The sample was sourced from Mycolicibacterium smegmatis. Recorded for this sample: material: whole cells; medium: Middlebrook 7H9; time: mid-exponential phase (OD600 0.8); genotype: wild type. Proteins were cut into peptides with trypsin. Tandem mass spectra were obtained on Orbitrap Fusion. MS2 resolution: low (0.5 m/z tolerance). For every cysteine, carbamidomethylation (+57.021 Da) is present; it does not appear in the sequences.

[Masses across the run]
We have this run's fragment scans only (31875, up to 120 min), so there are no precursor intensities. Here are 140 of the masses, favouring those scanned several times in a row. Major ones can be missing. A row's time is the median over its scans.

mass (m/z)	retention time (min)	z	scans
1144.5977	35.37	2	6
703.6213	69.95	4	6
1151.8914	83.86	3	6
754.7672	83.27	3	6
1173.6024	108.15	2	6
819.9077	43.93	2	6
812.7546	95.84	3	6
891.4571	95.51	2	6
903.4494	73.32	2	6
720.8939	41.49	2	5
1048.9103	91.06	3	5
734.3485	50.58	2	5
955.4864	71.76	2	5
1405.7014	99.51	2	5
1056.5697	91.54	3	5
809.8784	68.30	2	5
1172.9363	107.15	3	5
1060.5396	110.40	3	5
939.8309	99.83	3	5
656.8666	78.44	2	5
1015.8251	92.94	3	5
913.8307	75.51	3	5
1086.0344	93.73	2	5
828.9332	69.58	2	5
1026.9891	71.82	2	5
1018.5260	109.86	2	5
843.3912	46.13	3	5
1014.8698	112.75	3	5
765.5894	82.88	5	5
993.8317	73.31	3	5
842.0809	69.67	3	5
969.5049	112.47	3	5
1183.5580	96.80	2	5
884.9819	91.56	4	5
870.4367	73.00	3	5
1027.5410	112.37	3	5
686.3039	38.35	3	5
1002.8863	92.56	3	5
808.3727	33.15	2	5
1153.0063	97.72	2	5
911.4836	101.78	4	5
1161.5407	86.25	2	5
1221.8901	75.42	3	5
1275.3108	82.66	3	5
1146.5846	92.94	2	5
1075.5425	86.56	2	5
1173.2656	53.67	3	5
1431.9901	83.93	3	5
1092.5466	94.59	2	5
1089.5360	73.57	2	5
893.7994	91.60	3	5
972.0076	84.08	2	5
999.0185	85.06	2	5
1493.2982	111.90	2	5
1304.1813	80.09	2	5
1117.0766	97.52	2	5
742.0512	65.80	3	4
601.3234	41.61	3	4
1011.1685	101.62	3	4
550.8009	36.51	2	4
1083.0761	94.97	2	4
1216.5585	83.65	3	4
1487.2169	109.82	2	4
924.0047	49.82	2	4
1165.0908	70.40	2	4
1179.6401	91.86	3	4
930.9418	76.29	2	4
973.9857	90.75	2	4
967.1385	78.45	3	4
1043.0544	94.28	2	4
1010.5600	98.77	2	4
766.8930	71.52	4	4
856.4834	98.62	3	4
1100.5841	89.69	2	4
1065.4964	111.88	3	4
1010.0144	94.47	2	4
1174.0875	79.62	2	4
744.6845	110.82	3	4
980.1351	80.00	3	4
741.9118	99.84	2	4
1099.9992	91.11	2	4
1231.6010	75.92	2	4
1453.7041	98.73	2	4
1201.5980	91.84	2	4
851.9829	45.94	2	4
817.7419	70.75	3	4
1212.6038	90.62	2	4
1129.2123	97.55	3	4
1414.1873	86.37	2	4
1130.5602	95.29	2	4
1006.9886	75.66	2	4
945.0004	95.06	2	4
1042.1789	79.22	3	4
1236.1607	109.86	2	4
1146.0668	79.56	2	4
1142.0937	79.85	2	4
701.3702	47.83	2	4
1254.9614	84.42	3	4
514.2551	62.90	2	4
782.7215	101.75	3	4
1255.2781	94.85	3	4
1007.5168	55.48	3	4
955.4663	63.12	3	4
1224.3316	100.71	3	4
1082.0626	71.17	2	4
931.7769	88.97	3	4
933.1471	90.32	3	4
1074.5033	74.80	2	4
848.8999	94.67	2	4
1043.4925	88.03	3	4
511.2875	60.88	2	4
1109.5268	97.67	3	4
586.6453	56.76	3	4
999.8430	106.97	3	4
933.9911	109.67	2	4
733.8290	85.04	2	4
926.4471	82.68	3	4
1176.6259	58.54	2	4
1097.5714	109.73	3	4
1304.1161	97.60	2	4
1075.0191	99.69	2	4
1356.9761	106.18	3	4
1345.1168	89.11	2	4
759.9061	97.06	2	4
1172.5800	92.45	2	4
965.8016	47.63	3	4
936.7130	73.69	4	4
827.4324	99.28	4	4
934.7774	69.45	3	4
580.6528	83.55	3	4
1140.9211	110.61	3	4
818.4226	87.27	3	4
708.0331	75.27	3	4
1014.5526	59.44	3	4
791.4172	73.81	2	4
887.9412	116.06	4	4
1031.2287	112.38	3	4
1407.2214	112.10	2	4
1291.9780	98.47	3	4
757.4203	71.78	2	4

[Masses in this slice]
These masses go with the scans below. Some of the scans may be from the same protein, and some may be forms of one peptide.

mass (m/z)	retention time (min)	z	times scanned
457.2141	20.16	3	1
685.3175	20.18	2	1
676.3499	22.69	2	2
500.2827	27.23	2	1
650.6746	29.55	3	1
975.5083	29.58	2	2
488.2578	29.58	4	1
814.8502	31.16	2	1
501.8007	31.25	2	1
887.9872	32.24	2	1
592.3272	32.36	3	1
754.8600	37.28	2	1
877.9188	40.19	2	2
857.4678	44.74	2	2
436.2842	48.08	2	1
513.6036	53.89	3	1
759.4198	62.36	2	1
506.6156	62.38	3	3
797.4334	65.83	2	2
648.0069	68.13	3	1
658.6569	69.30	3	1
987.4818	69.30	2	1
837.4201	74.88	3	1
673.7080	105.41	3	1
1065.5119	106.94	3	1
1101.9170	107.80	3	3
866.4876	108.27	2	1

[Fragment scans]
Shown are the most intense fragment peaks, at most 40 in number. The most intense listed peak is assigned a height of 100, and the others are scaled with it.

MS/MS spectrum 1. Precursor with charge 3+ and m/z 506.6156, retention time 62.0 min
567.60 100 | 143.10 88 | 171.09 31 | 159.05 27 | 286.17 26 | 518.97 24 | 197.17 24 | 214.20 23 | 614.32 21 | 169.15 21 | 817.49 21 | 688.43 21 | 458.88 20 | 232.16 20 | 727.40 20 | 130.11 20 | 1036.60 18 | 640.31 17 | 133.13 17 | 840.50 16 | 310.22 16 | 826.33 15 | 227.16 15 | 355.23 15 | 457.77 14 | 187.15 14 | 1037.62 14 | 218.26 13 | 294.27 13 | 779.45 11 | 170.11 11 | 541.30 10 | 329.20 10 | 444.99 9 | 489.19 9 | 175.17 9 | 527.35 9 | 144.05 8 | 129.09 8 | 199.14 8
ID: GLDVPPVLLSGDHAK
Chance of being right: 99%
Source protein: tRNA (guanine-N(1)-)-methyltransferase (trmD, A0QV40)
Fragment matches:
567.60 100 y11 2+ | 143.10 88 a2 | 171.09 31 b2 | 159.05 27 ? | 286.17 26 b3 | 518.97 24 y10 2+ | 197.17 24 ? | 214.20 23 ? | 614.32 21 y6 | 169.15 21 ? | 817.49 21 ? | 688.43 21 ? | 458.88 20 ? | 232.16 20 ? | 727.40 20 y7 | 130.11 20 y1-NH3 | 1036.60 18 y10 | 640.31 17 ? | 133.13 17 ? | 840.50 16 y8 | 310.22 16 ? | 826.33 15 ? | 227.16 15 ? | 355.23 15 y3 | 457.77 14 ? | 187.15 14 ? | 1037.62 14 y10 M+1 | 218.26 13 y2 | 294.27 13 ? | 779.45 11 ? | 170.11 11 ? | 541.30 10 ? | 329.20 10 ? | 444.99 9 ? | 489.19 9 ? | 175.17 9 ? | 527.35 9 y5 | 144.05 8 ? | 129.09 8 y1-H2O | 199.14 8 ?

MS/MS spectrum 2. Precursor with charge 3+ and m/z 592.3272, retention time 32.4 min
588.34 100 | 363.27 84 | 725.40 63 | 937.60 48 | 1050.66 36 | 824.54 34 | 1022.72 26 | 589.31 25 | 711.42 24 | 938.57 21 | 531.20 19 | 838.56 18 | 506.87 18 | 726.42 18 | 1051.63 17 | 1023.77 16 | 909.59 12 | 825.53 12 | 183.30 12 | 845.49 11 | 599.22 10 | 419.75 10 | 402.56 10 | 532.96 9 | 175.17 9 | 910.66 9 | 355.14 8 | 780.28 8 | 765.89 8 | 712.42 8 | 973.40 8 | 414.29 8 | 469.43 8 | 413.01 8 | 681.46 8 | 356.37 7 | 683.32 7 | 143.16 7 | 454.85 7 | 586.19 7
ID: AADRPTVLLLHGGGQNR
Chance of being right: 99%
Source protein: Hydrolase, alpha/beta fold family protein (MSMEG_5209, A0R2R7)
Fragment matches:
588.34 100 y6 | 363.27 84 y7 2+ | 725.40 63 y7 | 937.60 48 b9 | 1050.66 36 b10 | 824.54 34 b8 | 1022.72 26 ? | 589.31 25 y6 M+1 | 711.42 24 b7 | 938.57 21 b9 M+1 | 531.20 19 y5 | 838.56 18 y8 | 506.87 18 y14 3+ | 726.42 18 y7 M+1 | 1051.63 17 b10 M+1 | 1023.77 16 ? | 909.59 12 ? | 825.53 12 b8 M+1 | 183.30 12 ? | 845.49 11 ? | 599.22 10 ? | 419.75 10 y8 2+ | 402.56 10 ? | 532.96 9 y10 2+ | 175.17 9 y1 | 910.66 9 ? | 355.14 8 ? | 780.28 8 ? | 765.89 8 ? | 712.42 8 b7 M+1 | 973.40 8 ? | 414.29 8 b4 | 469.43 8 b9 2+ | 413.01 8 b8 2+ | 681.46 8 y13 2+ | 356.37 7 ? | 683.32 7 ? | 143.16 7 b2 | 454.85 7 y13 3+ | 586.19 7 ?

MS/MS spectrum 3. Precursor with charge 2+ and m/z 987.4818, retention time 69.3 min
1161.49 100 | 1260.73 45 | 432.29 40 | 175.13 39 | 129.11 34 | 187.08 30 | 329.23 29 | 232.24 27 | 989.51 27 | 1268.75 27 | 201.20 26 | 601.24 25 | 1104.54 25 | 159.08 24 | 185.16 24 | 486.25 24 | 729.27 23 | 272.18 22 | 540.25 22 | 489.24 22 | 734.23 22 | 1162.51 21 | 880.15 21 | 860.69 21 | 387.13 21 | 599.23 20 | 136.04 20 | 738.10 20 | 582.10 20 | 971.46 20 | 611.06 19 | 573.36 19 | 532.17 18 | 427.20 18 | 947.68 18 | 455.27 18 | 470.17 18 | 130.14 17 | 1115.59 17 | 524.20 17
ID: GVDDLTLVGDEWNKGAER
Chance of being right: 99%
Source protein: Hydrolase, alpha/beta fold family protein (MSMEG_5209, A0R2R7)
Fragment matches:
1161.49 100 y10 | 1260.73 45 y11 | 432.29 40 y4 | 175.13 39 y1 | 129.11 34 a2 | 187.08 30 ? | 329.23 29 ? | 232.24 27 ? | 989.51 27 y8 | 1268.75 27 ? | 201.20 26 ? | 601.24 25 b6 | 1104.54 25 y9 | 159.08 24 immonium W | 185.16 24 ? | 486.25 24 ? | 729.27 23 ? | 272.18 22 b3 | 540.25 22 ? | 489.24 22 ? | 734.23 22 ? | 1162.51 21 y10 M+1 | 880.15 21 ? | 860.69 21 ? | 387.13 21 b4 | 599.23 20 ? | 136.04 20 ? | 738.10 20 y13 2+ | 582.10 20 ? | 971.46 20 y8-H2O | 611.06 19 ? | 573.36 19 a6 | 532.17 18 ? | 427.20 18 ? | 947.68 18 ? | 455.27 18 ? | 470.17 18 ? | 130.14 17 ? | 1115.59 17 ? | 524.20 17 ?

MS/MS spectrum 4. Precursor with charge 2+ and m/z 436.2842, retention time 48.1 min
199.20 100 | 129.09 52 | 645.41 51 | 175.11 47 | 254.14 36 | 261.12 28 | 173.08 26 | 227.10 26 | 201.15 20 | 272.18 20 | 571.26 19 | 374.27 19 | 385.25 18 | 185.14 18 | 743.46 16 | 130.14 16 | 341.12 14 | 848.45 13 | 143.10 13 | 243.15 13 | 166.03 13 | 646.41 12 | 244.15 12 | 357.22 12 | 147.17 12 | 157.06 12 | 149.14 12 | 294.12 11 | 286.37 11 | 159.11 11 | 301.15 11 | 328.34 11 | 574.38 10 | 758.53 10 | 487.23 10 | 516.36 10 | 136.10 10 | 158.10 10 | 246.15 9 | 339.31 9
ID: LIASLLNK
Chance of being right: 99%
Source protein: Transcriptional regulator, MerR family protein (MSMEG_4765, A0R1I4)
Fragment matches:
199.20 100 a2 | 129.09 52 y1-H2O | 645.41 51 y6 | 175.11 47 ? | 254.14 36 ? | 261.12 28 y2 | 173.08 26 ? | 227.10 26 b2 | 201.15 20 ? | 272.18 20 ? | 571.26 19 ? | 374.27 19 y3 | 385.25 18 b4 | 185.14 18 ? | 743.46 16 ? | 130.14 16 ? | 341.12 14 ? | 848.45 13 ? | 143.10 13 ? | 243.15 13 y2-H2O | 166.03 13 ? | 646.41 12 y6 M+1 | 244.15 12 ? | 357.22 12 y3-NH3 or a4 | 147.17 12 y1 | 157.06 12 ? | 149.14 12 ? | 294.12 11 ? | 286.37 11 ? | 159.11 11 ? | 301.15 11 ? | 328.34 11 ? | 574.38 10 y5 | 758.53 10 y7 | 487.23 10 y4 | 516.36 10 ? | 136.10 10 ? | 158.10 10 ? | 246.15 9 ? | 339.31 9 ?

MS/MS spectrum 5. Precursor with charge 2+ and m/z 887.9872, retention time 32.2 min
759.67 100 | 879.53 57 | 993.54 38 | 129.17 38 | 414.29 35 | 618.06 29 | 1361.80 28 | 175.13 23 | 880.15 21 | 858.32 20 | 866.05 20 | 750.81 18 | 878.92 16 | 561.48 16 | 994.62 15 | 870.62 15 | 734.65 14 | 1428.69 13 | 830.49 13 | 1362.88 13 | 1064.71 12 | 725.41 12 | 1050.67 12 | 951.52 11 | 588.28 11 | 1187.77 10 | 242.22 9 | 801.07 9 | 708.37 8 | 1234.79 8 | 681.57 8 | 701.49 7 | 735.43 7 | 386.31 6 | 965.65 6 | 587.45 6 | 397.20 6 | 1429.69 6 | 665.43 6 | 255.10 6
Same neutral mass as scan 2, in a different charge state and at about the same time. The peaks in common include that scan's b4, b10, y1, y6, y7 and y13 2+.
ID: AADRPTVLLLHGGGQNR
Chance of being right: 90%
Source protein: Hydrolase, alpha/beta fold family protein (MSMEG_5209, A0R2R7)
Fragment matches:
759.67 100 y14 2+ | 879.53 57 ? | 993.54 38 ? | 129.17 38 ? | 414.29 35 b4 | 618.06 29 ? | 1361.80 28 y13 | 175.13 23 y1 | 880.15 21 ? | 858.32 20 ? | 866.05 20 ? | 750.81 18 ? | 878.92 16 prec-H2O 2+ | 561.48 16 ? | 994.62 15 ? | 870.62 15 ? | 734.65 14 ? | 1428.69 13 ? | 830.49 13 ? | 1362.88 13 y13 M+1 | 1064.71 12 y10 | 725.41 12 y7 | 1050.67 12 b10 | 951.52 11 y9 | 588.28 11 y6 | 1187.77 10 b11 | 242.22 9 ? | 801.07 9 b16 2+ | 708.37 8 y7-NH3 | 1234.79 8 ? | 681.57 8 y13 2+ | 701.49 7 ? | 735.43 7 ? | 386.31 6 a4 | 965.65 6 ? | 587.45 6 ? | 397.20 6 b4-NH3 | 1429.69 6 ? | 665.43 6 ? | 255.10 6 ?

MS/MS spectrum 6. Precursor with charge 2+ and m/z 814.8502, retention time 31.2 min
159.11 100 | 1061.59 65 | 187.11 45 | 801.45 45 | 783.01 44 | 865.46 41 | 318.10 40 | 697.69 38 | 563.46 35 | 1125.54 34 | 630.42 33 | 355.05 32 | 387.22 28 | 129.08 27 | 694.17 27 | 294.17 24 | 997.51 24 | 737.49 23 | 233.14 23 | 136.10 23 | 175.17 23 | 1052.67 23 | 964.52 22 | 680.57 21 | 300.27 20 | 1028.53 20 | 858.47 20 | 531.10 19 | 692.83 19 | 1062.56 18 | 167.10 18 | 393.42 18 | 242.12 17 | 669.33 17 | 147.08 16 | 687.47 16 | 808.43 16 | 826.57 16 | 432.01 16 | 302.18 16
ID: SVDDSPYGGGPGM[Oxidation]VM[Oxidation]K
Chance of being right: 99%
Source protein: tRNA (guanine-N(1)-)-methyltransferase (trmD, A0QV40)
Fragment matches:
159.11 100 a2 | 1061.59 65 ? | 187.11 45 b2 | 801.45 45 ? | 783.01 44 ? | 865.46 41 y9 | 318.10 40 ? | 697.69 38 ? | 563.46 35 y11 2+ | 1125.54 34 y11 | 630.42 33 ? | 355.05 32 ? | 387.22 28 ? | 129.08 27 y1-H2O | 694.17 27 ? | 294.17 24 y2 | 997.51 24 ? | 737.49 23 ? | 233.14 23 ? | 136.10 23 immonium Y | 175.17 23 ? | 1052.67 23 ? | 964.52 22 ? | 680.57 21 ? | 300.27 20 ? | 1028.53 20 y10 | 858.47 20 ? | 531.10 19 ? | 692.83 19 ? | 1062.56 18 ? | 167.10 18 ? | 393.42 18 y3 | 242.12 17 ? | 669.33 17 ? | 147.08 16 y1 | 687.47 16 ? | 808.43 16 y8 | 826.57 16 ? | 432.01 16 ? | 302.18 16 b3

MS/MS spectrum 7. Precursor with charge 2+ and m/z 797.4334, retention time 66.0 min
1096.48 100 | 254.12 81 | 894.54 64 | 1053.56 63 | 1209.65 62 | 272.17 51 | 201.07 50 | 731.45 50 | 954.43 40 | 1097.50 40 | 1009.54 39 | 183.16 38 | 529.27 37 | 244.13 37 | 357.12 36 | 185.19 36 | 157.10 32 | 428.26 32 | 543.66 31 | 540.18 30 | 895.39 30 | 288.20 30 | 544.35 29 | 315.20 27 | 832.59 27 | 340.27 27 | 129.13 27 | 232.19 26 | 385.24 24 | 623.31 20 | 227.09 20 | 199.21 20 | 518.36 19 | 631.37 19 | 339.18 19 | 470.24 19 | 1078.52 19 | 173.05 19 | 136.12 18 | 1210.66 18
ID: AIDAGIVSVEVHDLR
Chance of being right: 90%
Source protein: tRNA (guanine-N(1)-)-methyltransferase (trmD, A0QV40)
Fragment matches:
1096.48 100 ? | 254.12 81 ? | 894.54 64 ? | 1053.56 63 y9 | 1209.65 62 ? | 272.17 51 a3 | 201.07 50 ? | 731.45 50 ? | 954.43 40 y8 | 1097.50 40 ? | 1009.54 39 ? | 183.16 38 ? | 529.27 37 ? | 244.13 37 ? | 357.12 36 ? | 185.19 36 b2 | 157.10 32 a2 or y1-H2O | 428.26 32 b5 | 543.66 31 ? | 540.18 30 y4 | 895.39 30 ? | 288.20 30 y2 | 544.35 29 ? | 315.20 27 ? | 832.59 27 ? | 340.27 27 ? | 129.13 27 ? | 232.19 26 ? | 385.24 24 y3-H2O | 623.31 20 ? | 227.09 20 ? | 199.21 20 ? | 518.36 19 y9-H2O 2+ | 631.37 19 ? | 339.18 19 ? | 470.24 19 ? | 1078.52 19 ? | 173.05 19 ? | 136.12 18 ? | 1210.66 18 ?

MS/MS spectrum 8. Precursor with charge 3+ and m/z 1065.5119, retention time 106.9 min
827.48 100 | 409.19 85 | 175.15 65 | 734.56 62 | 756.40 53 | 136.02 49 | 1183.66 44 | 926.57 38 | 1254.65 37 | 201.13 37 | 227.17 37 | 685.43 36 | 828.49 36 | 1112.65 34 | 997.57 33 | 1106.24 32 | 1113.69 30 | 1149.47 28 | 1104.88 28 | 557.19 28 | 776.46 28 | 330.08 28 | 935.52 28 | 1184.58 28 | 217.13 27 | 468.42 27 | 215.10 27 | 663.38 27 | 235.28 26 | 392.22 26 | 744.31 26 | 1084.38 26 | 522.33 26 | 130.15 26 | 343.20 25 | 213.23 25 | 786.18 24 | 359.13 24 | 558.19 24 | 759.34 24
ID: IRDFMASNVDGFDTLEEAADAVAAYLPHR
Chance of being right: 99%
Source protein: Hydrolase, alpha/beta fold family protein (MSMEG_5209, A0R2R7)
Fragment matches:
827.48 100 y7 | 409.19 85 y3 | 175.15 65 y1 | 734.56 62 ? | 756.40 53 y6 | 136.02 49 immonium Y | 1183.66 44 y11 | 926.57 38 y8 | 1254.65 37 y12 | 201.13 37 ? | 227.17 37 ? | 685.43 36 y5 | 828.49 36 y7 M+1 | 1112.65 34 y10 | 997.57 33 y9 | 1106.24 32 ? | 1113.69 30 y10 M+1 | 1149.47 28 b10 | 1104.88 28 ? | 557.19 28 ? | 776.46 28 b14-H2O 2+ | 330.08 28 ? | 935.52 28 b8 | 1184.58 28 ? | 217.13 27 ? | 468.42 27 b8 2+ | 215.10 27 ? | 663.38 27 b5 | 235.28 26 ? | 392.22 26 y3-NH3 | 744.31 26 ? | 1084.38 26 ? | 522.33 26 y4 | 130.15 26 ? | 343.20 25 y5 2+ | 213.23 25 ? | 786.18 24 ? | 359.13 24 ? | 558.19 24 ? | 759.34 24 ?

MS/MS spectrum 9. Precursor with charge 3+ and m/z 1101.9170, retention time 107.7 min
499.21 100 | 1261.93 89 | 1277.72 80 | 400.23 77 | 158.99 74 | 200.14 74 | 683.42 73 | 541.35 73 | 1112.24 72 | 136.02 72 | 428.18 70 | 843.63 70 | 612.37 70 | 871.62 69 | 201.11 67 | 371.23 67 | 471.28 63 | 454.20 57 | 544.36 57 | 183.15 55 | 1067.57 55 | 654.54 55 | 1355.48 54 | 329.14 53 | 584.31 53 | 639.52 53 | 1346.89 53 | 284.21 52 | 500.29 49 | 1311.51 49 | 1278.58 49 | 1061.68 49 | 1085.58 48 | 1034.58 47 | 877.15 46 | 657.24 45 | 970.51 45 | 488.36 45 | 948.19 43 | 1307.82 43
ID: AAGAEVLAVSLVTNLAAGMTGEPLSHAEVLQAGR
Chance of being right: 90%
Source protein: Purine nucleoside phosphorylase (MSMEG_1701, A0QT39)
Fragment matches:
499.21 100 b6 | 1261.93 89 y25 2+ | 1277.72 80 y12 | 400.23 77 b5 | 158.99 74 ? | 200.14 74 b3 | 683.42 73 b8 | 541.35 73 ? | 1112.24 72 y22 2+ | 136.02 72 ? | 428.18 70 ? | 843.63 70 y8 | 612.37 70 b7 | 871.62 69 ? | 201.11 67 ? | 371.23 67 ? | 471.28 63 ? | 454.20 57 ? | 544.36 57 y5 | 183.15 55 ? | 1067.57 55 y10 | 654.54 55 ? | 1355.48 54 ? | 329.14 53 ? | 584.31 53 ? | 639.52 53 y12 2+ | 1346.89 53 y27 2+ | 284.21 52 ? | 500.29 49 ? | 1311.51 49 y26 2+ | 1278.58 49 y12 M+1 | 1061.68 49 y21 2+ | 1085.58 48 ? | 1034.58 47 ? | 877.15 46 y17 2+ | 657.24 45 ? | 970.51 45 ? | 488.36 45 ? | 948.19 43 y19 2+ | 1307.82 43 ?

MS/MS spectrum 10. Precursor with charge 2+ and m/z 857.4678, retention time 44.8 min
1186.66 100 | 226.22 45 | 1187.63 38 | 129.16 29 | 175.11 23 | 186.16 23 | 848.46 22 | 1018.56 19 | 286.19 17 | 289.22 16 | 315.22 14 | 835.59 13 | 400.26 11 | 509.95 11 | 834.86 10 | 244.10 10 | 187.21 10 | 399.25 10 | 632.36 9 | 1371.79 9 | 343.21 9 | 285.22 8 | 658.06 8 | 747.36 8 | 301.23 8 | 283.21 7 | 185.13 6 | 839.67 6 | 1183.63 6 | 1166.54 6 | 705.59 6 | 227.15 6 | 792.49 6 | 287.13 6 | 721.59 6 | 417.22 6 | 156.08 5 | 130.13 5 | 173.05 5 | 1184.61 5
ID: ATAVGKPAPEGFLAAASR
Chance of being right: 90%
Source protein: HAD-superfamily hydrolase, subfamily IIA (MSMEI_0846, I7G2K2)
Fragment matches:
1186.66 100 y12 | 226.22 45 b3-H2O | 1187.63 38 y12 M+1 | 129.16 29 ? | 175.11 23 y1 | 186.16 23 ? | 848.46 22 prec-H2O 2+ | 1018.56 19 y10 | 286.19 17 ? | 289.22 16 ? | 315.22 14 a4 or y3-H2O | 835.59 13 ? | 400.26 11 b5 | 509.95 11 y10 2+ | 834.86 10 ? | 244.10 10 b3 | 187.21 10 ? | 399.25 10 ? | 632.36 9 ? | 1371.79 9 y14 | 343.21 9 b4 | 285.22 8 ? | 658.06 8 y13 2+ | 747.36 8 ? | 301.23 8 ? | 283.21 7 ? | 185.13 6 ? | 839.67 6 ? | 1183.63 6 ? | 1166.54 6 ? | 705.59 6 ? | 227.15 6 ? | 792.49 6 y8 | 287.13 6 ? | 721.59 6 ? | 417.22 6 ? | 156.08 5 b2-NH3 | 130.13 5 ? | 173.05 5 b2 | 1184.61 5 ?

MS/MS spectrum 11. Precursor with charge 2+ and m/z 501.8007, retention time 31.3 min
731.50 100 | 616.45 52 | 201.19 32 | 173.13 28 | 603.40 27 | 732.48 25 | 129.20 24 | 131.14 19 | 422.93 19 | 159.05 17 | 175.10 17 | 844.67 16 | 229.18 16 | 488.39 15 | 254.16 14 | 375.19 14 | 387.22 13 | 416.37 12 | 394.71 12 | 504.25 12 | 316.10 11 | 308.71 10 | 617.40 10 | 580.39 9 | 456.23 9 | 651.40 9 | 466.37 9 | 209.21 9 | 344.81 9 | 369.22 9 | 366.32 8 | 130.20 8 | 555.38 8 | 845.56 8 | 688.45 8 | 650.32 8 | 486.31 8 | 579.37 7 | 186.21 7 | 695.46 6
ID: ASIDISIRK
Chance of being right: 99%
Source protein: Protein glcG (MSMEI_1507, I7F8U3)
Fragment matches:
731.50 100 y6 | 616.45 52 y5 | 201.19 32 ? | 173.13 28 ? | 603.40 27 ? | 732.48 25 y6 M+1 | 129.20 24 y1-H2O | 131.14 19 a2 | 422.93 19 y7 2+ | 159.05 17 b2 | 175.10 17 ? | 844.67 16 y7 | 229.18 16 ? | 488.39 15 ? | 254.16 14 b3-H2O | 375.19 14 ? | 387.22 13 b4 | 416.37 12 y3 | 394.71 12 ? | 504.25 12 ? | 316.10 11 ? | 308.71 10 y5 2+ | 617.40 10 y5 M+1 | 580.39 9 ? | 456.23 9 ? | 651.40 9 ? | 466.37 9 y8 2+ | 209.21 9 ? | 344.81 9 ? | 369.22 9 b4-H2O | 366.32 8 y6 2+ | 130.20 8 ? | 555.38 8 ? | 845.56 8 y7 M+1 | 688.45 8 ? | 650.32 8 ? | 486.31 8 y4-NH3 | 579.37 7 ? | 186.21 7 ? | 695.46 6 ?

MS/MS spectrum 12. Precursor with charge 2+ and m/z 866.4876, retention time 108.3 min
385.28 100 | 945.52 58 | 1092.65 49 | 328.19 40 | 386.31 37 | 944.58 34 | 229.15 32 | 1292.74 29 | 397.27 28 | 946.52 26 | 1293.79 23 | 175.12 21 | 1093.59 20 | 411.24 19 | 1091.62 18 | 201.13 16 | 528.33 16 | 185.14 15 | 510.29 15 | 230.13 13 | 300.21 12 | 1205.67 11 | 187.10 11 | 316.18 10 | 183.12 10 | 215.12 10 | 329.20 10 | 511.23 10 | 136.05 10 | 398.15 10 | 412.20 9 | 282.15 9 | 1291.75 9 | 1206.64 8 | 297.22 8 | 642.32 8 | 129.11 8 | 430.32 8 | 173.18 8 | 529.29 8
ID: IDVISIFPAYLDPIR
Chance of being right: 99%
Source protein: tRNA (guanine-N(1)-)-methyltransferase (trmD, A0QV40)
Fragment matches:
385.28 100 y3 | 945.52 58 ? | 1092.65 49 ? | 328.19 40 b3 | 386.31 37 y3 M+1 | 944.58 34 y8 | 229.15 32 b2 | 1292.74 29 ? | 397.27 28 ? | 946.52 26 ? | 1293.79 23 ? | 175.12 21 y1 | 1093.59 20 ? | 411.24 19 ? | 1091.62 18 y9 | 201.13 16 a2 | 528.33 16 b5 | 185.14 15 ? | 510.29 15 b5-H2O | 230.13 13 ? | 300.21 12 a3 | 1205.67 11 ? | 187.10 11 ? | 316.18 10 ? | 183.12 10 ? | 215.12 10 ? | 329.20 10 ? | 511.23 10 ? | 136.05 10 immonium Y | 398.15 10 ? | 412.20 9 ? | 282.15 9 ? | 1291.75 9 y11 | 1206.64 8 ? | 297.22 8 ? | 642.32 8 ? | 129.11 8 ? | 430.32 8 ? | 173.18 8 ? | 529.29 8 ?

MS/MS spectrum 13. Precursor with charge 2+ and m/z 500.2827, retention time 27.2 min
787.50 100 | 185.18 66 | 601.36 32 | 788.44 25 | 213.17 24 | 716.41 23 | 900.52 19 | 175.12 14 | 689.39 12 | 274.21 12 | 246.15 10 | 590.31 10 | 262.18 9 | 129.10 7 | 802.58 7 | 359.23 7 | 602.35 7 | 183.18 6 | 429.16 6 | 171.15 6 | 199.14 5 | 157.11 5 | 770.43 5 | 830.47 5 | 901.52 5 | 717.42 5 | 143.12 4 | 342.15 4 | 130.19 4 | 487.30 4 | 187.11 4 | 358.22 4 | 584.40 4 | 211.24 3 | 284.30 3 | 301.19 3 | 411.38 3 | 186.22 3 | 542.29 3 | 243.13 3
ID: VLADNQIAR
Chance of being right: 99%
Source protein: HAD-superfamily hydrolase, subfamily IIA (MSMEI_0846, I7G2K2)
Fragment matches:
787.50 100 y7 | 185.18 66 a2 | 601.36 32 y5 | 788.44 25 y7 M+1 | 213.17 24 b2 | 716.41 23 y6 | 900.52 19 y8 | 175.12 14 y1 | 689.39 12 ? | 274.21 12 ? | 246.15 10 y2 | 590.31 10 ? | 262.18 9 ? | 129.10 7 ? | 802.58 7 ? | 359.23 7 y3 | 602.35 7 y5 M+1 | 183.18 6 ? | 429.16 6 ? | 171.15 6 ? | 199.14 5 ? | 157.11 5 y1-H2O | 770.43 5 y7-NH3 | 830.47 5 ? | 901.52 5 y8 M+1 | 717.42 5 y6 M+1 | 143.12 4 ? | 342.15 4 y3-NH3 | 130.19 4 ? | 487.30 4 y4 | 187.11 4 ? | 358.22 4 ? | 584.40 4 y5-NH3 | 211.24 3 ? | 284.30 3 b3 | 301.19 3 y5 2+ | 411.38 3 ? | 186.22 3 ? | 542.29 3 ? | 243.13 3 ?

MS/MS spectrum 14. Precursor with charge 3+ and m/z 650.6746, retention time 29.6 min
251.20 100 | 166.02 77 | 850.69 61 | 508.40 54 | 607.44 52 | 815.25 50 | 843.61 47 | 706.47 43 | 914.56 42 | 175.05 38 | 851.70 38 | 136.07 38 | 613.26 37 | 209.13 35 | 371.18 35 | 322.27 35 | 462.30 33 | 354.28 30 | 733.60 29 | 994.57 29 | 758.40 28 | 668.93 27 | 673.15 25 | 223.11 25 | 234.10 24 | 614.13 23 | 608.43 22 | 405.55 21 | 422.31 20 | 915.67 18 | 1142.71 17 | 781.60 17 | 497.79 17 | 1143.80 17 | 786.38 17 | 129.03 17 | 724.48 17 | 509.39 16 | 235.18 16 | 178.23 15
ID: IHAYEGHDLAHVVHPVR
Chance of being right: 99%
Source protein: Purine nucleoside phosphorylase (MSMEG_1701, A0QT39)
Fragment matches:
251.20 100 b2 | 166.02 77 ? | 850.69 61 y15 2+ | 508.40 54 y4 | 607.44 52 y5 | 815.25 50 y14 2+ | 843.61 47 y7 | 706.47 43 y6 | 914.56 42 y8 | 175.05 38 y1 | 851.70 38 ? | 136.07 38 immonium Y | 613.26 37 y16 3+ | 209.13 35 ? | 371.18 35 y3 | 322.27 35 b3 | 462.30 33 b8 2+ | 354.28 30 ? | 733.60 29 y13 2+ | 994.57 29 ? | 758.40 28 ? | 668.93 27 y12 2+ | 673.15 25 ? | 223.11 25 a2 | 234.10 24 ? | 614.13 23 ? | 608.43 22 y5 M+1 | 405.55 21 ? | 422.31 20 y7 2+ | 915.67 18 y8 M+1 | 1142.71 17 y10 | 781.60 17 b14-H2O 2+ | 497.79 17 ? | 1143.80 17 ? | 786.38 17 ? | 129.03 17 ? | 724.48 17 y13-H2O 2+ | 509.39 16 y4 M+1 | 235.18 16 ? | 178.23 15 ?

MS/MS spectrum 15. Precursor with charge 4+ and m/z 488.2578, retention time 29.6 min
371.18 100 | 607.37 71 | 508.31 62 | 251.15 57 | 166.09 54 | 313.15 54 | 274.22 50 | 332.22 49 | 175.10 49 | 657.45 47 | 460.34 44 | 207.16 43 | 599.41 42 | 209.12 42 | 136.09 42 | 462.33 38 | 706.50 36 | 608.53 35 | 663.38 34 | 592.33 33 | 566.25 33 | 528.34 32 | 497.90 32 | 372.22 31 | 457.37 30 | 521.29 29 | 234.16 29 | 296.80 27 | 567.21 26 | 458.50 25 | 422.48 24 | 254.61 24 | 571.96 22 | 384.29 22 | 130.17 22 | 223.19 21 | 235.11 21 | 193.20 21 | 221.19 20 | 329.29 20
Same neutral mass as scan 14, in a different charge state and at about the same time. Shared peaks include scan 14's b2, b8 2+, y1, y3, y4, y5, y6 and y7 2+.
ID: IHAYEGHDLAHVVHPVR
Chance of being right: 99%
Source protein: Purine nucleoside phosphorylase (MSMEG_1701, A0QT39)
Fragment matches:
371.18 100 y3 | 607.37 71 y5 | 508.31 62 y4 | 251.15 57 b2 | 166.09 54 ? | 313.15 54 ? | 274.22 50 y2 | 332.22 49 ? | 175.10 49 y1 | 657.45 47 ? | 460.34 44 ? | 207.16 43 ? | 599.41 42 ? | 209.12 42 ? | 136.09 42 immonium Y | 462.33 38 b8 2+ | 706.50 36 y6 | 608.53 35 y5 M+1 | 663.38 34 ? | 592.33 33 ? | 566.25 33 ? | 528.34 32 ? | 497.90 32 ? | 372.22 31 y3 M+1 | 457.37 30 ? | 521.29 29 ? | 234.16 29 b2-NH3 or b4-H2O 2+ | 296.80 27 ? | 567.21 26 ? | 458.50 25 ? | 422.48 24 y7 2+ | 254.61 24 y4 2+ | 571.96 22 y10 2+ | 384.29 22 ? | 130.17 22 ? | 223.19 21 a2 | 235.11 21 ? | 193.20 21 ? | 221.19 20 ? | 329.29 20 ?

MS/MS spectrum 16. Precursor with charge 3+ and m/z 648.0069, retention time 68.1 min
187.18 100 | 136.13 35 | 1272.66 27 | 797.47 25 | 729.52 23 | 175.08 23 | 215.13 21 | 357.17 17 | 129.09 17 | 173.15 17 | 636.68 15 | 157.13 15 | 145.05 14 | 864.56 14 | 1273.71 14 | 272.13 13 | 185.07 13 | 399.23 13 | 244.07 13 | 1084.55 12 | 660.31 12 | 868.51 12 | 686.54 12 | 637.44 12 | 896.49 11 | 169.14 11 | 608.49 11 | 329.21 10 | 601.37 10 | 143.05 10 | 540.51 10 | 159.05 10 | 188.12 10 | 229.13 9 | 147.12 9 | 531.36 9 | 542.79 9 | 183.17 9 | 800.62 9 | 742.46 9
ID: TLGADLVGMSTVHETIAAR
Chance of being right: 99%
Source protein: Purine nucleoside phosphorylase (MSMEG_1701, A0QT39)
Fragment matches:
187.18 100 a2 | 136.13 35 ? | 1272.66 27 y12 | 797.47 25 y7 | 729.52 23 ? | 175.08 23 y1 | 215.13 21 b2 | 357.17 17 ? | 129.09 17 ? | 173.15 17 ? | 636.68 15 y12 2+ | 157.13 15 y1-H2O | 145.05 14 ? | 864.56 14 y17 2+ | 1273.71 14 y12 M+1 | 272.13 13 b3 | 185.07 13 ? | 399.23 13 y7 2+ | 244.07 13 a3 | 1084.55 12 y10 | 660.31 12 y6 | 868.51 12 ? | 686.54 12 y13 2+ | 637.44 12 ? | 896.49 11 y8 | 169.14 11 ? | 608.49 11 y11 2+ | 329.21 10 ? | 601.37 10 ? | 143.05 10 ? | 540.51 10 ? | 159.05 10 y3 2+ | 188.12 10 ? | 229.13 9 y2-NH3 | 147.12 9 ? | 531.36 9 y5 | 542.79 9 y10 2+ | 183.17 9 ? | 800.62 9 y15 2+ | 742.46 9 ?

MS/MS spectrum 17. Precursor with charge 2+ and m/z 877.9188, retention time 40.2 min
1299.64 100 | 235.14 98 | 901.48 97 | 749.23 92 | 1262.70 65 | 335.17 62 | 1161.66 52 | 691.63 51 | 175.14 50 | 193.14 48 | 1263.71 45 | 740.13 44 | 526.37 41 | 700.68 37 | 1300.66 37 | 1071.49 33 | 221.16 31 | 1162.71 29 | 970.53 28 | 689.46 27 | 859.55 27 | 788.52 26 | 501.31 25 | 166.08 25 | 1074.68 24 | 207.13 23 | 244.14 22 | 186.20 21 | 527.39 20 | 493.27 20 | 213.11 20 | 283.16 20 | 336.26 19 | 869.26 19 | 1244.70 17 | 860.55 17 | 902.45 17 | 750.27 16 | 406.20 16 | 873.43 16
ID: [Acetyl]-TDPHTSSQAAATAIADR
Chance of being right: 99%
Source protein: Purine nucleoside phosphorylase (MSMEG_1701, A0QT39)
Fragment matches:
1299.64 100 ? | 235.14 98 ? | 901.48 97 ? | 749.23 92 y15 2+ | 1262.70 65 y13 | 335.17 62 ? | 1161.66 52 y12 | 691.63 51 ? | 175.14 50 y1 | 193.14 48 ? | 1263.71 45 y13 M+1 | 740.13 44 ? | 526.37 41 ? | 700.68 37 y14 2+ | 1300.66 37 ? | 1071.49 33 ? | 221.16 31 ? | 1162.71 29 y12 M+1 | 970.53 28 y10-NH3 | 689.46 27 ? | 859.55 27 y9 | 788.52 26 y8 | 501.31 25 ? | 166.08 25 ? | 1074.68 24 y11 | 207.13 23 ? | 244.14 22 ? | 186.20 21 ? | 527.39 20 ? | 493.27 20 b4 | 213.11 20 ? | 283.16 20 ? | 336.26 19 ? | 869.26 19 prec-H2O 2+ | 1244.70 17 y13-H2O | 860.55 17 y9 M+1 | 902.45 17 ? | 750.27 16 ? | 406.20 16 ? | 873.43 16 ?

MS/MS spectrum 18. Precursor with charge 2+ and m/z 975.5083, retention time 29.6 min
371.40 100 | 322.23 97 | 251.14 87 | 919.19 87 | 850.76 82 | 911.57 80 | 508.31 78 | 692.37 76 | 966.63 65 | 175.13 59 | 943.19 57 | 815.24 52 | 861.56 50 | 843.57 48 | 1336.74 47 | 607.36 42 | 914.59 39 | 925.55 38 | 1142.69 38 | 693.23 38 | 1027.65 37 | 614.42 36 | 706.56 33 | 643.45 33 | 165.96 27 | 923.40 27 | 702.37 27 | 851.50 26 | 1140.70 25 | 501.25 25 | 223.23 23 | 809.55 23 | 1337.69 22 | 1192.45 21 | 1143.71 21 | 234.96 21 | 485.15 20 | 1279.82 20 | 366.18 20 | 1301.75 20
The same neutral mass as scan 15, at another charge and at about the same time. The peaks in common include scan 15's b2, y1, y3, y4, y5 and y6.
ID: IHAYEGHDLAHVVHPVR
Chance of being right: 99%
Source protein: Purine nucleoside phosphorylase (MSMEG_1701, A0QT39)
Fragment matches:
371.40 100 y3 | 322.23 97 b3 | 251.14 87 b2 | 919.19 87 y16 2+ | 850.76 82 y15 2+ | 911.57 80 ? | 508.31 78 y4 | 692.37 76 ? | 966.63 65 prec-H2O 2+ | 175.13 59 y1 | 943.19 57 ? | 815.24 52 y14 2+ | 861.56 50 ? | 843.57 48 y7 | 1336.74 47 y12 | 607.36 42 y5 | 914.59 39 y8 | 925.55 38 ? | 1142.69 38 y10 | 693.23 38 ? | 1027.65 37 y9 | 614.42 36 b5 | 706.56 33 y6 | 643.45 33 ? | 165.96 27 ? | 923.40 27 b8 | 702.37 27 ? | 851.50 26 ? | 1140.70 25 ? | 501.25 25 ? | 223.23 23 a2 | 809.55 23 ? | 1337.69 22 y12 M+1 | 1192.45 21 ? | 1143.71 21 y10 M+1 | 234.96 21 ? | 485.15 20 b4 | 1279.82 20 y11 | 366.18 20 ? | 1301.75 20 ?

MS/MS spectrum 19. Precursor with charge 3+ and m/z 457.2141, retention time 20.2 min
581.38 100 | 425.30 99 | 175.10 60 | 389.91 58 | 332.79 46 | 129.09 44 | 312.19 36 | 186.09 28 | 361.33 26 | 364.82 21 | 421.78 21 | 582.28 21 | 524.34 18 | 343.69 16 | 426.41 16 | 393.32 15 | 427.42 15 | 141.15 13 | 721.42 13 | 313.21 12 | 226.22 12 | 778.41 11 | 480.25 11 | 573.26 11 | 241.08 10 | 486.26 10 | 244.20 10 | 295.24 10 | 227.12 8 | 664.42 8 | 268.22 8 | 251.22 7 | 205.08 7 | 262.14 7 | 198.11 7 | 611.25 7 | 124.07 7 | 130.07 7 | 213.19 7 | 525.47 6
ID: GDVHAMVSSSSHR
Chance of being right: 99%
Source protein: SnoaL-like domain-containing protein (MSMEI_2826, I7FCP2)
Fragment matches:
581.38 100 ? | 425.30 99 ? | 175.10 60 y1 | 389.91 58 ? | 332.79 46 ? | 129.09 44 ? | 312.19 36 y2 | 186.09 28 ? | 361.33 26 ? | 364.82 21 ? | 421.78 21 ? | 582.28 21 ? | 524.34 18 ? | 343.69 16 ? | 426.41 16 ? | 393.32 15 ? | 427.42 15 ? | 141.15 13 ? | 721.42 13 ? | 313.21 12 ? | 226.22 12 ? | 778.41 11 ? | 480.25 11 b5 | 573.26 11 y5 | 241.08 10 b5 2+ | 486.26 10 y4 | 244.20 10 ? | 295.24 10 y2-NH3 | 227.12 8 ? | 664.42 8 ? | 268.22 8 ? | 251.22 7 ? | 205.08 7 b4 2+ | 262.14 7 ? | 198.11 7 ? | 611.25 7 b6 | 124.07 7 ? | 130.07 7 ? | 213.19 7 ? | 525.47 6 ?

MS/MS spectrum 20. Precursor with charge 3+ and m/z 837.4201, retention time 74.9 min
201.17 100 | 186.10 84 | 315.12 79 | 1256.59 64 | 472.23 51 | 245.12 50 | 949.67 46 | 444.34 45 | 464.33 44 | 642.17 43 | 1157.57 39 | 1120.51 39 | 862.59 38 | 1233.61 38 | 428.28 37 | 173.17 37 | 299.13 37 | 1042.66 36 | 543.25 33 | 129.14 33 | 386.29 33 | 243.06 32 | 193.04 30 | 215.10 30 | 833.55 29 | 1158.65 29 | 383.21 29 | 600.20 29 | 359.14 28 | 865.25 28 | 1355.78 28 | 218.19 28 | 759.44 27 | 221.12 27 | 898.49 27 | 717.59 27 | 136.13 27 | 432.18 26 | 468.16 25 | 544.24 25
ID: ANEIGQPM[Oxidation]NIAVVDDGGHLVAFAR
Chance of being right: 90%
Source protein: Protein glcG (MSMEI_1507, I7F8U3)
Fragment matches:
201.17 100 ? | 186.10 84 b2 | 315.12 79 b3 | 1256.59 64 y12 | 472.23 51 ? | 245.12 50 ? | 949.67 46 y18 2+ | 444.34 45 ? | 464.33 44 y4 | 642.17 43 ? | 1157.57 39 y11 | 1120.51 39 ? | 862.59 38 ? | 1233.61 38 ? | 428.28 37 b4 | 173.17 37 ? | 299.13 37 ? | 1042.66 36 y10 | 543.25 33 ? | 129.14 33 ? | 386.29 33 ? | 243.06 32 ? | 193.04 30 ? | 215.10 30 ? | 833.55 29 ? | 1158.65 29 y11 M+1 | 383.21 29 ? | 600.20 29 ? | 359.14 28 ? | 865.25 28 ? | 1355.78 28 y13 | 218.19 28 ? | 759.44 27 ? | 221.12 27 ? | 898.49 27 ? | 717.59 27 ? | 136.13 27 ? | 432.18 26 ? | 468.16 25 b5-NH3 | 544.24 25 ?

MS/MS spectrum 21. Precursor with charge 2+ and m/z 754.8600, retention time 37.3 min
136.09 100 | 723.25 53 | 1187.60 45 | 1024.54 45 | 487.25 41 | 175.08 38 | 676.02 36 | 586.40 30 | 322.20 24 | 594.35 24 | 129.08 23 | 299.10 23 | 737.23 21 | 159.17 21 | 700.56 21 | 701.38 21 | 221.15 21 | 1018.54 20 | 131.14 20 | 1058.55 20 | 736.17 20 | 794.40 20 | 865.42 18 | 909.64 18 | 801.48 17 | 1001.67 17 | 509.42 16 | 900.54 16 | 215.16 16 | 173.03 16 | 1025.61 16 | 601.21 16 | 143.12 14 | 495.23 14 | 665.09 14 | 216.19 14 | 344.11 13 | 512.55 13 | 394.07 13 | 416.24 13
ID: SAYYDDAHVAQLR
Chance of being right: 99%
Source protein: Transcriptional regulator, MerR family protein (MSMEG_4765, A0R1I4)
Fragment matches:
136.09 100 immonium Y | 723.25 53 y6 | 1187.60 45 y10 | 1024.54 45 y9 | 487.25 41 y4 | 175.08 38 y1 | 676.02 36 y11 2+ | 586.40 30 y5 | 322.20 24 b3 | 594.35 24 y10 2+ | 129.08 23 ? | 299.10 23 ? | 737.23 21 ? | 159.17 21 b2 | 700.56 21 ? | 701.38 21 ? | 221.15 21 ? | 1018.54 20 ? | 131.14 20 a2 | 1058.55 20 ? | 736.17 20 ? | 794.40 20 y7 | 865.42 18 ? | 909.64 18 y8 | 801.48 17 ? | 1001.67 17 ? | 509.42 16 ? | 900.54 16 ? | 215.16 16 ? | 173.03 16 ? | 1025.61 16 y9 M+1 | 601.21 16 ? | 143.12 14 ? | 495.23 14 ? | 665.09 14 ? | 216.19 14 ? | 344.11 13 ? | 512.55 13 ? | 394.07 13 ? | 416.24 13 y3

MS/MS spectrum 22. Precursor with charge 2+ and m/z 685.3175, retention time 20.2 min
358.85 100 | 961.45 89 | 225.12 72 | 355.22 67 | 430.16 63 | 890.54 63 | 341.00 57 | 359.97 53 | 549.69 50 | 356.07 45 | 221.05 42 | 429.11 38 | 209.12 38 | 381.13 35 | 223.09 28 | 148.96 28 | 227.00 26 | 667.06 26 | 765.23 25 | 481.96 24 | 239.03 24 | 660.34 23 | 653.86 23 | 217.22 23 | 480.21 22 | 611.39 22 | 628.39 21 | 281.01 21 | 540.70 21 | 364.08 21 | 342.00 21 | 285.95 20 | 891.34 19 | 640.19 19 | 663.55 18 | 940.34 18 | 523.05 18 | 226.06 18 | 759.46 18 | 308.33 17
ID: GDVHAMVSSSSHR
Chance of being right: 90%
Source protein: SnoaL-like domain-containing protein (MSMEI_2826, I7FCP2)
Fragment matches:
358.85 100 ? | 961.45 89 y9 | 225.12 72 ? | 355.22 67 ? | 430.16 63 ? | 890.54 63 y8 | 341.00 57 ? | 359.97 53 ? | 549.69 50 y10 2+ | 356.07 45 ? | 221.05 42 ? | 429.11 38 ? | 209.12 38 ? | 381.13 35 a4 or y3-H2O | 223.09 28 ? | 148.96 28 ? | 227.00 26 ? | 667.06 26 ? | 765.23 25 ? | 481.96 24 ? | 239.03 24 ? | 660.34 23 y6 | 653.86 23 ? | 217.22 23 ? | 480.21 22 b5 | 611.39 22 b6 | 628.39 21 ? | 281.01 21 ? | 540.70 21 ? | 364.08 21 ? | 342.00 21 ? | 285.95 20 ? | 891.34 19 ? | 640.19 19 ? | 663.55 18 ? | 940.34 18 ? | 523.05 18 ? | 226.06 18 ? | 759.46 18 y7 | 308.33 17 ?

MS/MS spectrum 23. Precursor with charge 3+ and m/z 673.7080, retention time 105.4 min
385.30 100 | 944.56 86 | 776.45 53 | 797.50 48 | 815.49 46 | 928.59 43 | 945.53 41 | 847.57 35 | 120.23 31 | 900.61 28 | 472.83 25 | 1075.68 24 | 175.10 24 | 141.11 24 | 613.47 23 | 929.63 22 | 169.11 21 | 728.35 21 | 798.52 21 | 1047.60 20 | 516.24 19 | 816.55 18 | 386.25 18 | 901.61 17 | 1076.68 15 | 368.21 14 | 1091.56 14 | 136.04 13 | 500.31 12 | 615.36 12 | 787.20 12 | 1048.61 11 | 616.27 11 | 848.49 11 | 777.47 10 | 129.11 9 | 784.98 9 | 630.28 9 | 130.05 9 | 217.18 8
Against scan 12, the neutral mass is about 287.14 Da heavier. The peaks in common include scan 12's y1, y3 and y9. Shifted by that mass: that scan's b2 to 516.24 (b4 here), b3 to 615.36 (b5 here), b5 to 815.49 (b7 here).
ID: MRIDVISIFPAYLDPIR
Chance of being right: 99%
Source protein: tRNA (guanine-N(1)-)-methyltransferase (trmD, A0QV40)
Fragment matches:
385.30 100 y3 | 944.56 86 y8 or y16 2+ | 776.45 53 y6 | 797.50 48 b7-H2O | 815.49 46 b7 | 928.59 43 b8 | 945.53 41 ? | 847.57 35 y7 | 120.23 31 immonium F | 900.61 28 ? | 472.83 25 y8 2+ | 1075.68 24 b9 | 175.10 24 y1 | 141.11 24 ? | 613.47 23 y5 | 929.63 22 b8 M+1 | 169.11 21 ? | 728.35 21 b6 | 798.52 21 b7-H2O M+1 | 1047.60 20 ? | 516.24 19 b4 | 816.55 18 b7 M+1 | 386.25 18 y3 M+1 | 901.61 17 ? | 1076.68 15 b9 M+1 | 368.21 14 y3-NH3 | 1091.56 14 y9 | 136.04 13 immonium Y | 500.31 12 y4 | 615.36 12 b5 | 787.20 12 ? | 1048.61 11 ? | 616.27 11 ? | 848.49 11 y7 M+1 | 777.47 10 y6 M+1 | 129.11 9 ? | 784.98 9 ? | 630.28 9 y16 3+ | 130.05 9 ? | 217.18 8 ?

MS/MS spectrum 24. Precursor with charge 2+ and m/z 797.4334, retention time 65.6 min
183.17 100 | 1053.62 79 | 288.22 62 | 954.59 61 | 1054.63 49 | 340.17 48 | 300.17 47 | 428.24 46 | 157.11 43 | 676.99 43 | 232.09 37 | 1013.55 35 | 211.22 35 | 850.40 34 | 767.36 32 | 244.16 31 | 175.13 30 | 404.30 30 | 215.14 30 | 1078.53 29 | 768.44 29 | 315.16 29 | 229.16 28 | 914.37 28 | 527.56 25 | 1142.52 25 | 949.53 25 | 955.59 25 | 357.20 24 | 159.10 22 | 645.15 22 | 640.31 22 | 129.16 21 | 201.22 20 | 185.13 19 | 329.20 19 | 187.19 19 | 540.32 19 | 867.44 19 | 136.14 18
Same precursor as scan 7 and at about the same time. Recurring here: scan 7's b2, b5, y2, y4, y8 and y9.
ID: AIDAGIVSVEVHDLR
Chance of being right: 99%
Source protein: tRNA (guanine-N(1)-)-methyltransferase (trmD, A0QV40)
Fragment matches:
183.17 100 ? | 1053.62 79 y9 | 288.22 62 y2 | 954.59 61 y8 | 1054.63 49 ? | 340.17 48 ? | 300.17 47 b3 | 428.24 46 b5 | 157.11 43 a2 or y1-H2O | 676.99 43 ? | 232.09 37 ? | 1013.55 35 ? | 211.22 35 ? | 850.40 34 ? | 767.36 32 ? | 244.16 31 ? | 175.13 30 y1 | 404.30 30 ? | 215.14 30 ? | 1078.53 29 ? | 768.44 29 y6 | 315.16 29 ? | 229.16 28 ? | 914.37 28 ? | 527.56 25 y9 2+ | 1142.52 25 ? | 949.53 25 ? | 955.59 25 ? | 357.20 24 ? | 159.10 22 ? | 645.15 22 ? | 640.31 22 b7 | 129.16 21 ? | 201.22 20 ? | 185.13 19 b2 | 329.20 19 ? | 187.19 19 ? | 540.32 19 y4 | 867.44 19 y7 | 136.14 18 ?

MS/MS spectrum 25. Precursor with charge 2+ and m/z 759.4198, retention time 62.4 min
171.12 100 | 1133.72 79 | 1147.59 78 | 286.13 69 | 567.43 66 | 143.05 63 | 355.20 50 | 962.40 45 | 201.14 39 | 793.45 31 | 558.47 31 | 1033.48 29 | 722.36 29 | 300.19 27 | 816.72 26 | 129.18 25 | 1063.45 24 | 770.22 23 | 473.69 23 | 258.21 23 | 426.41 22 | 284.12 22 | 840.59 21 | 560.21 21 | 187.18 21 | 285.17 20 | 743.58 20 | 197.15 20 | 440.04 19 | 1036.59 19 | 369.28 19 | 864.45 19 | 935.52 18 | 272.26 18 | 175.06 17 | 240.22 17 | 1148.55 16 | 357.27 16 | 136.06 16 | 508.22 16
Same neutral mass as scan 1, in a different charge state and at about the same time. Recurring here: scan 1's b2, b3, y3, y8, y10 and y11 2+.
ID: GLDVPPVLLSGDHAK
Chance of being right: 90%
Source protein: tRNA (guanine-N(1)-)-methyltransferase (trmD, A0QV40)
Fragment matches:
171.12 100 b2 | 1133.72 79 y11 | 1147.59 78 ? | 286.13 69 b3 | 567.43 66 y11 2+ | 143.05 63 a2 | 355.20 50 y3 | 962.40 45 ? | 201.14 39 y2-NH3 | 793.45 31 ? | 558.47 31 y11-H2O 2+ | 1033.48 29 ? | 722.36 29 ? | 300.19 27 ? | 816.72 26 ? | 129.18 25 y1-H2O | 1063.45 24 ? | 770.22 23 ? | 473.69 23 ? | 258.21 23 a3 | 426.41 22 ? | 284.12 22 ? | 840.59 21 y8 | 560.21 21 ? | 187.18 21 ? | 285.17 20 ? | 743.58 20 ? | 197.15 20 ? | 440.04 19 ? | 1036.59 19 y10 | 369.28 19 ? | 864.45 19 ? | 935.52 18 ? | 272.26 18 ? | 175.06 17 ? | 240.22 17 ? | 1148.55 16 ? | 357.27 16 a4 | 136.06 16 ? | 508.22 16 ?

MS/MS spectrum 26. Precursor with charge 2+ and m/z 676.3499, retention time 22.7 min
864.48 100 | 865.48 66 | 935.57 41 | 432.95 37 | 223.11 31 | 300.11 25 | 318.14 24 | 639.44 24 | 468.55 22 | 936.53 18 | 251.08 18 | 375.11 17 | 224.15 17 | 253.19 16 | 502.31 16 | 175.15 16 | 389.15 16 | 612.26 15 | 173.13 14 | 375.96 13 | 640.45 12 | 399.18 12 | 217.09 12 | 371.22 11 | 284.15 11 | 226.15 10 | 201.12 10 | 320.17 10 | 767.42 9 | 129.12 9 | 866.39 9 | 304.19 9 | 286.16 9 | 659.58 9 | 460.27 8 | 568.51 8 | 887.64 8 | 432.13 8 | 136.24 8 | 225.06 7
ID: M[Oxidation]VAGLPSPRDHR
Chance of being right: 40%
Source protein: SnoaL-like domain-containing protein (MSMEI_2826, I7FCP2), if the peptide is right
Fragment matches:
864.48 100 y7 | 865.48 66 y7 M+1 | 935.57 41 ? | 432.95 37 y7 2+ | 223.11 31 ? | 300.11 25 b3-H2O | 318.14 24 b3 | 639.44 24 ? | 468.55 22 ? | 936.53 18 ? | 251.08 18 ? | 375.11 17 b4 | 224.15 17 ? | 253.19 16 ? | 502.31 16 ? | 175.15 16 y1 | 389.15 16 ? | 612.26 15 ? | 173.13 14 ? | 375.96 13 ? | 640.45 12 ? | 399.18 12 ? | 217.09 12 ? | 371.22 11 ? | 284.15 11 ? | 226.15 10 ? | 201.12 10 ? | 320.17 10 ? | 767.42 9 y6 | 129.12 9 ? | 866.39 9 ? | 304.19 9 ? | 286.16 9 ? | 659.58 9 ? | 460.27 8 a5 | 568.51 8 ? | 887.64 8 ? | 432.13 8 ? | 136.24 8 ? | 225.06 7 ?

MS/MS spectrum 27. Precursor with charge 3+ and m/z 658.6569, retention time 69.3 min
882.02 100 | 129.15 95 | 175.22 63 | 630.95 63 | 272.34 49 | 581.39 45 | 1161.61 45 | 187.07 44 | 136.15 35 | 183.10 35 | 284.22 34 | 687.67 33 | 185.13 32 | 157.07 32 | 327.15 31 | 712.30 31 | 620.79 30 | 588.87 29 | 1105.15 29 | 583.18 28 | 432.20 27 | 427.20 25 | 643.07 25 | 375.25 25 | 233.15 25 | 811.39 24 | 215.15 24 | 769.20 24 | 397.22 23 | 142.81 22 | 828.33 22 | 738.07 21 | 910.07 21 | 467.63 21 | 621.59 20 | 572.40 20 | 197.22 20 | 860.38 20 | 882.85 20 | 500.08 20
The same neutral mass as scan 3, in a different charge state and at about the same time. Shared peaks include scan 3's b3, y1, y4, y10 and y13 2+.
ID: GVDDLTLVGDEWNKGAER
Chance of being right: 99%
Source protein: Hydrolase, alpha/beta fold family protein (MSMEG_5209, A0R2R7)
Fragment matches:
882.02 100 ? | 129.15 95 a2 | 175.22 63 y1 | 630.95 63 y11 2+ | 272.34 49 b3 | 581.39 45 y10 2+ | 1161.61 45 y10 | 187.07 44 ? | 136.15 35 ? | 183.10 35 ? | 284.22 34 ? | 687.67 33 y12 2+ | 185.13 32 ? | 157.07 32 b2 | 327.15 31 ? | 712.30 31 ? | 620.79 30 ? | 588.87 29 ? | 1105.15 29 ? | 583.18 28 ? | 432.20 27 y4 | 427.20 25 ? | 643.07 25 ? | 375.25 25 y3 | 233.15 25 ? | 811.39 24 ? | 215.15 24 ? | 769.20 24 ? | 397.22 23 ? | 142.81 22 ? | 828.33 22 ? | 738.07 21 y13 2+ | 910.07 21 ? | 467.63 21 ? | 621.59 20 ? | 572.40 20 y10-H2O 2+ | 197.22 20 ? | 860.38 20 y7 | 882.85 20 ? | 500.08 20 b5

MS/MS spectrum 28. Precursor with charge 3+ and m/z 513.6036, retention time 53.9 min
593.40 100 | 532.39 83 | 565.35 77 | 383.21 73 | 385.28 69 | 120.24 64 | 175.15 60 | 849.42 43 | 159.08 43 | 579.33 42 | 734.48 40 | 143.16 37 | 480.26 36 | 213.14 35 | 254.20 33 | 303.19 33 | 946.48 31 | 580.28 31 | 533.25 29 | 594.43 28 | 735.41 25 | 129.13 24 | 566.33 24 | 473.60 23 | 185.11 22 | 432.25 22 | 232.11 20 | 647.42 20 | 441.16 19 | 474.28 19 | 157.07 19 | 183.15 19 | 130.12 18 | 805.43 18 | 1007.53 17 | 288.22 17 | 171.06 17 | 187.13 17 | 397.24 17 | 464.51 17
ID: RPEPLPDSDFPLR
Chance of being right: 99%
Source protein: SnoaL-like domain-containing protein (MSMEI_2826, I7FCP2)
Fragment matches:
593.40 100 b5 | 532.39 83 y4 | 565.35 77 ? | 383.21 73 b3 | 385.28 69 y3 | 120.24 64 immonium F | 175.15 60 y1 | 849.42 43 y7 | 159.08 43 ? | 579.33 42 ? | 734.48 40 y6 | 143.16 37 ? | 480.26 36 b4 | 213.14 35 ? | 254.20 33 b2 | 303.19 33 ? | 946.48 31 y8 | 580.28 31 ? | 533.25 29 y4 M+1 | 594.43 28 b5 M+1 | 735.41 25 y6 M+1 | 129.13 24 a1 | 566.33 24 ? | 473.60 23 y8 2+ | 185.11 22 ? | 432.25 22 ? | 232.11 20 ? | 647.42 20 y5 | 441.16 19 ? | 474.28 19 ? | 157.07 19 y1-H2O | 183.15 19 ? | 130.12 18 ? | 805.43 18 b7 | 1007.53 17 b9 | 288.22 17 y2 | 171.06 17 ? | 187.13 17 ? | 397.24 17 ? | 464.51 17 ?

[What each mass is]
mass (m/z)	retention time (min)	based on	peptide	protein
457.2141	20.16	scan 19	GDVHAMVSSSSHR	SnoaL-like domain-containing protein (I7FCP2)
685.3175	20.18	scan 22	GDVHAMVSSSSHR	SnoaL-like domain-containing protein (I7FCP2)
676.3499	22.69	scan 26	M[Oxidation]VAGLPSPRDHR (only a guess)	SnoaL-like domain-containing protein (I7FCP2), if the peptide is right
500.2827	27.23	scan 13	VLADNQIAR	HAD-superfamily hydrolase, subfamily IIA (I7G2K2)
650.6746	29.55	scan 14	IHAYEGHDLAHVVHPVR	Purine nucleoside phosphorylase (A0QT39)
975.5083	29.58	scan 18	IHAYEGHDLAHVVHPVR	Purine nucleoside phosphorylase (A0QT39)
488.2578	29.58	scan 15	IHAYEGHDLAHVVHPVR	Purine nucleoside phosphorylase (A0QT39)
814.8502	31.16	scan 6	SVDDSPYGGGPGM[Oxidation]VM[Oxidation]K	trmD
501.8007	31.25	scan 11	ASIDISIRK	Protein glcG (I7F8U3)
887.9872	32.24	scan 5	AADRPTVLLLHGGGQNR	Hydrolase, alpha/beta fold family protein (A0R2R7)
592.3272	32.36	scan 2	AADRPTVLLLHGGGQNR	Hydrolase, alpha/beta fold family protein (A0R2R7)
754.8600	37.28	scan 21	SAYYDDAHVAQLR	Transcriptional regulator, MerR family protein (A0R1I4)
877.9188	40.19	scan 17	[Acetyl]-TDPHTSSQAAATAIADR	Purine nucleoside phosphorylase (A0QT39)
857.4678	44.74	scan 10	ATAVGKPAPEGFLAAASR	HAD-superfamily hydrolase, subfamily IIA (I7G2K2)
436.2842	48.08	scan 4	LIASLLNK	Transcriptional regulator, MerR family protein (A0R1I4)
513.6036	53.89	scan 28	RPEPLPDSDFPLR	SnoaL-like domain-containing protein (I7FCP2)
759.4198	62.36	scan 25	GLDVPPVLLSGDHAK	trmD
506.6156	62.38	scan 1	GLDVPPVLLSGDHAK	trmD
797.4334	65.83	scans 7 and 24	AIDAGIVSVEVHDLR	trmD
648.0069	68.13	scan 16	TLGADLVGMSTVHETIAAR	Purine nucleoside phosphorylase (A0QT39)
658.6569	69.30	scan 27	GVDDLTLVGDEWNKGAER	Hydrolase, alpha/beta fold family protein (A0R2R7)
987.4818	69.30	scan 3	GVDDLTLVGDEWNKGAER	Hydrolase, alpha/beta fold family protein (A0R2R7)
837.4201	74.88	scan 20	ANEIGQPM[Oxidation]NIAVVDDGGHLVAFAR	Protein glcG (I7F8U3)
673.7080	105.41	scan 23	MRIDVISIFPAYLDPIR	trmD
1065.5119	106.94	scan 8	IRDFMASNVDGFDTLEEAADAVAAYLPHR	Hydrolase, alpha/beta fold family protein (A0R2R7)
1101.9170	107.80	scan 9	AAGAEVLAVSLVTNLAAGMTGEPLSHAEVLQAGR	Purine nucleoside phosphorylase (A0QT39)
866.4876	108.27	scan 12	IDVISIFPAYLDPIR	trmD

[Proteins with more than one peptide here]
- Scans 1, 6, 7, 12, 23, 24 and 25: 5 peptides of tRNA (guanine-N(1)-)-methyltransferase (trmD, A0QV40). These scans cover residues 1-17, 24-38, 47-62 and 189-203 of its 225 residues.
- Scans 2, 3, 5, 8 and 27: 3 peptides of Hydrolase, alpha/beta fold family protein (MSMEG_5209, A0R2R7). These scans cover residues 15-49 and 149-177 of its 287 residues.
- Scans 4 and 21: 2 peptides of Transcriptional regulator, MerR family protein (MSMEG_4765, A0R1I4). These scans cover residues 53-73 of its 220 residues.
- Scans 9, 14, 15, 16, 17 and 18: 4 peptides of Purine nucleoside phosphorylase (MSMEG_1701, A0QT39). These scans cover residues 2-18, 85-101 and 195-247 of its 264 residues.
- Scans 10 and 13: 2 peptides of HAD-superfamily hydrolase, subfamily IIA (MSMEI_0846, I7G2K2). These scans cover residues 30-38 and 184-201 of its 271 residues.
- Scans 11 and 20: 2 peptides of Protein glcG (MSMEI_1507, I7F8U3). These scans cover residues 20-43 and 50-58 of its 132 residues.
- Scans 19, 22 and 28: 2 peptides of SnoaL-like domain-containing protein (MSMEI_2826, I7FCP2). These scans cover residues 86-98 and 133-145 of its 206 residues. Scan 26 may belong here too.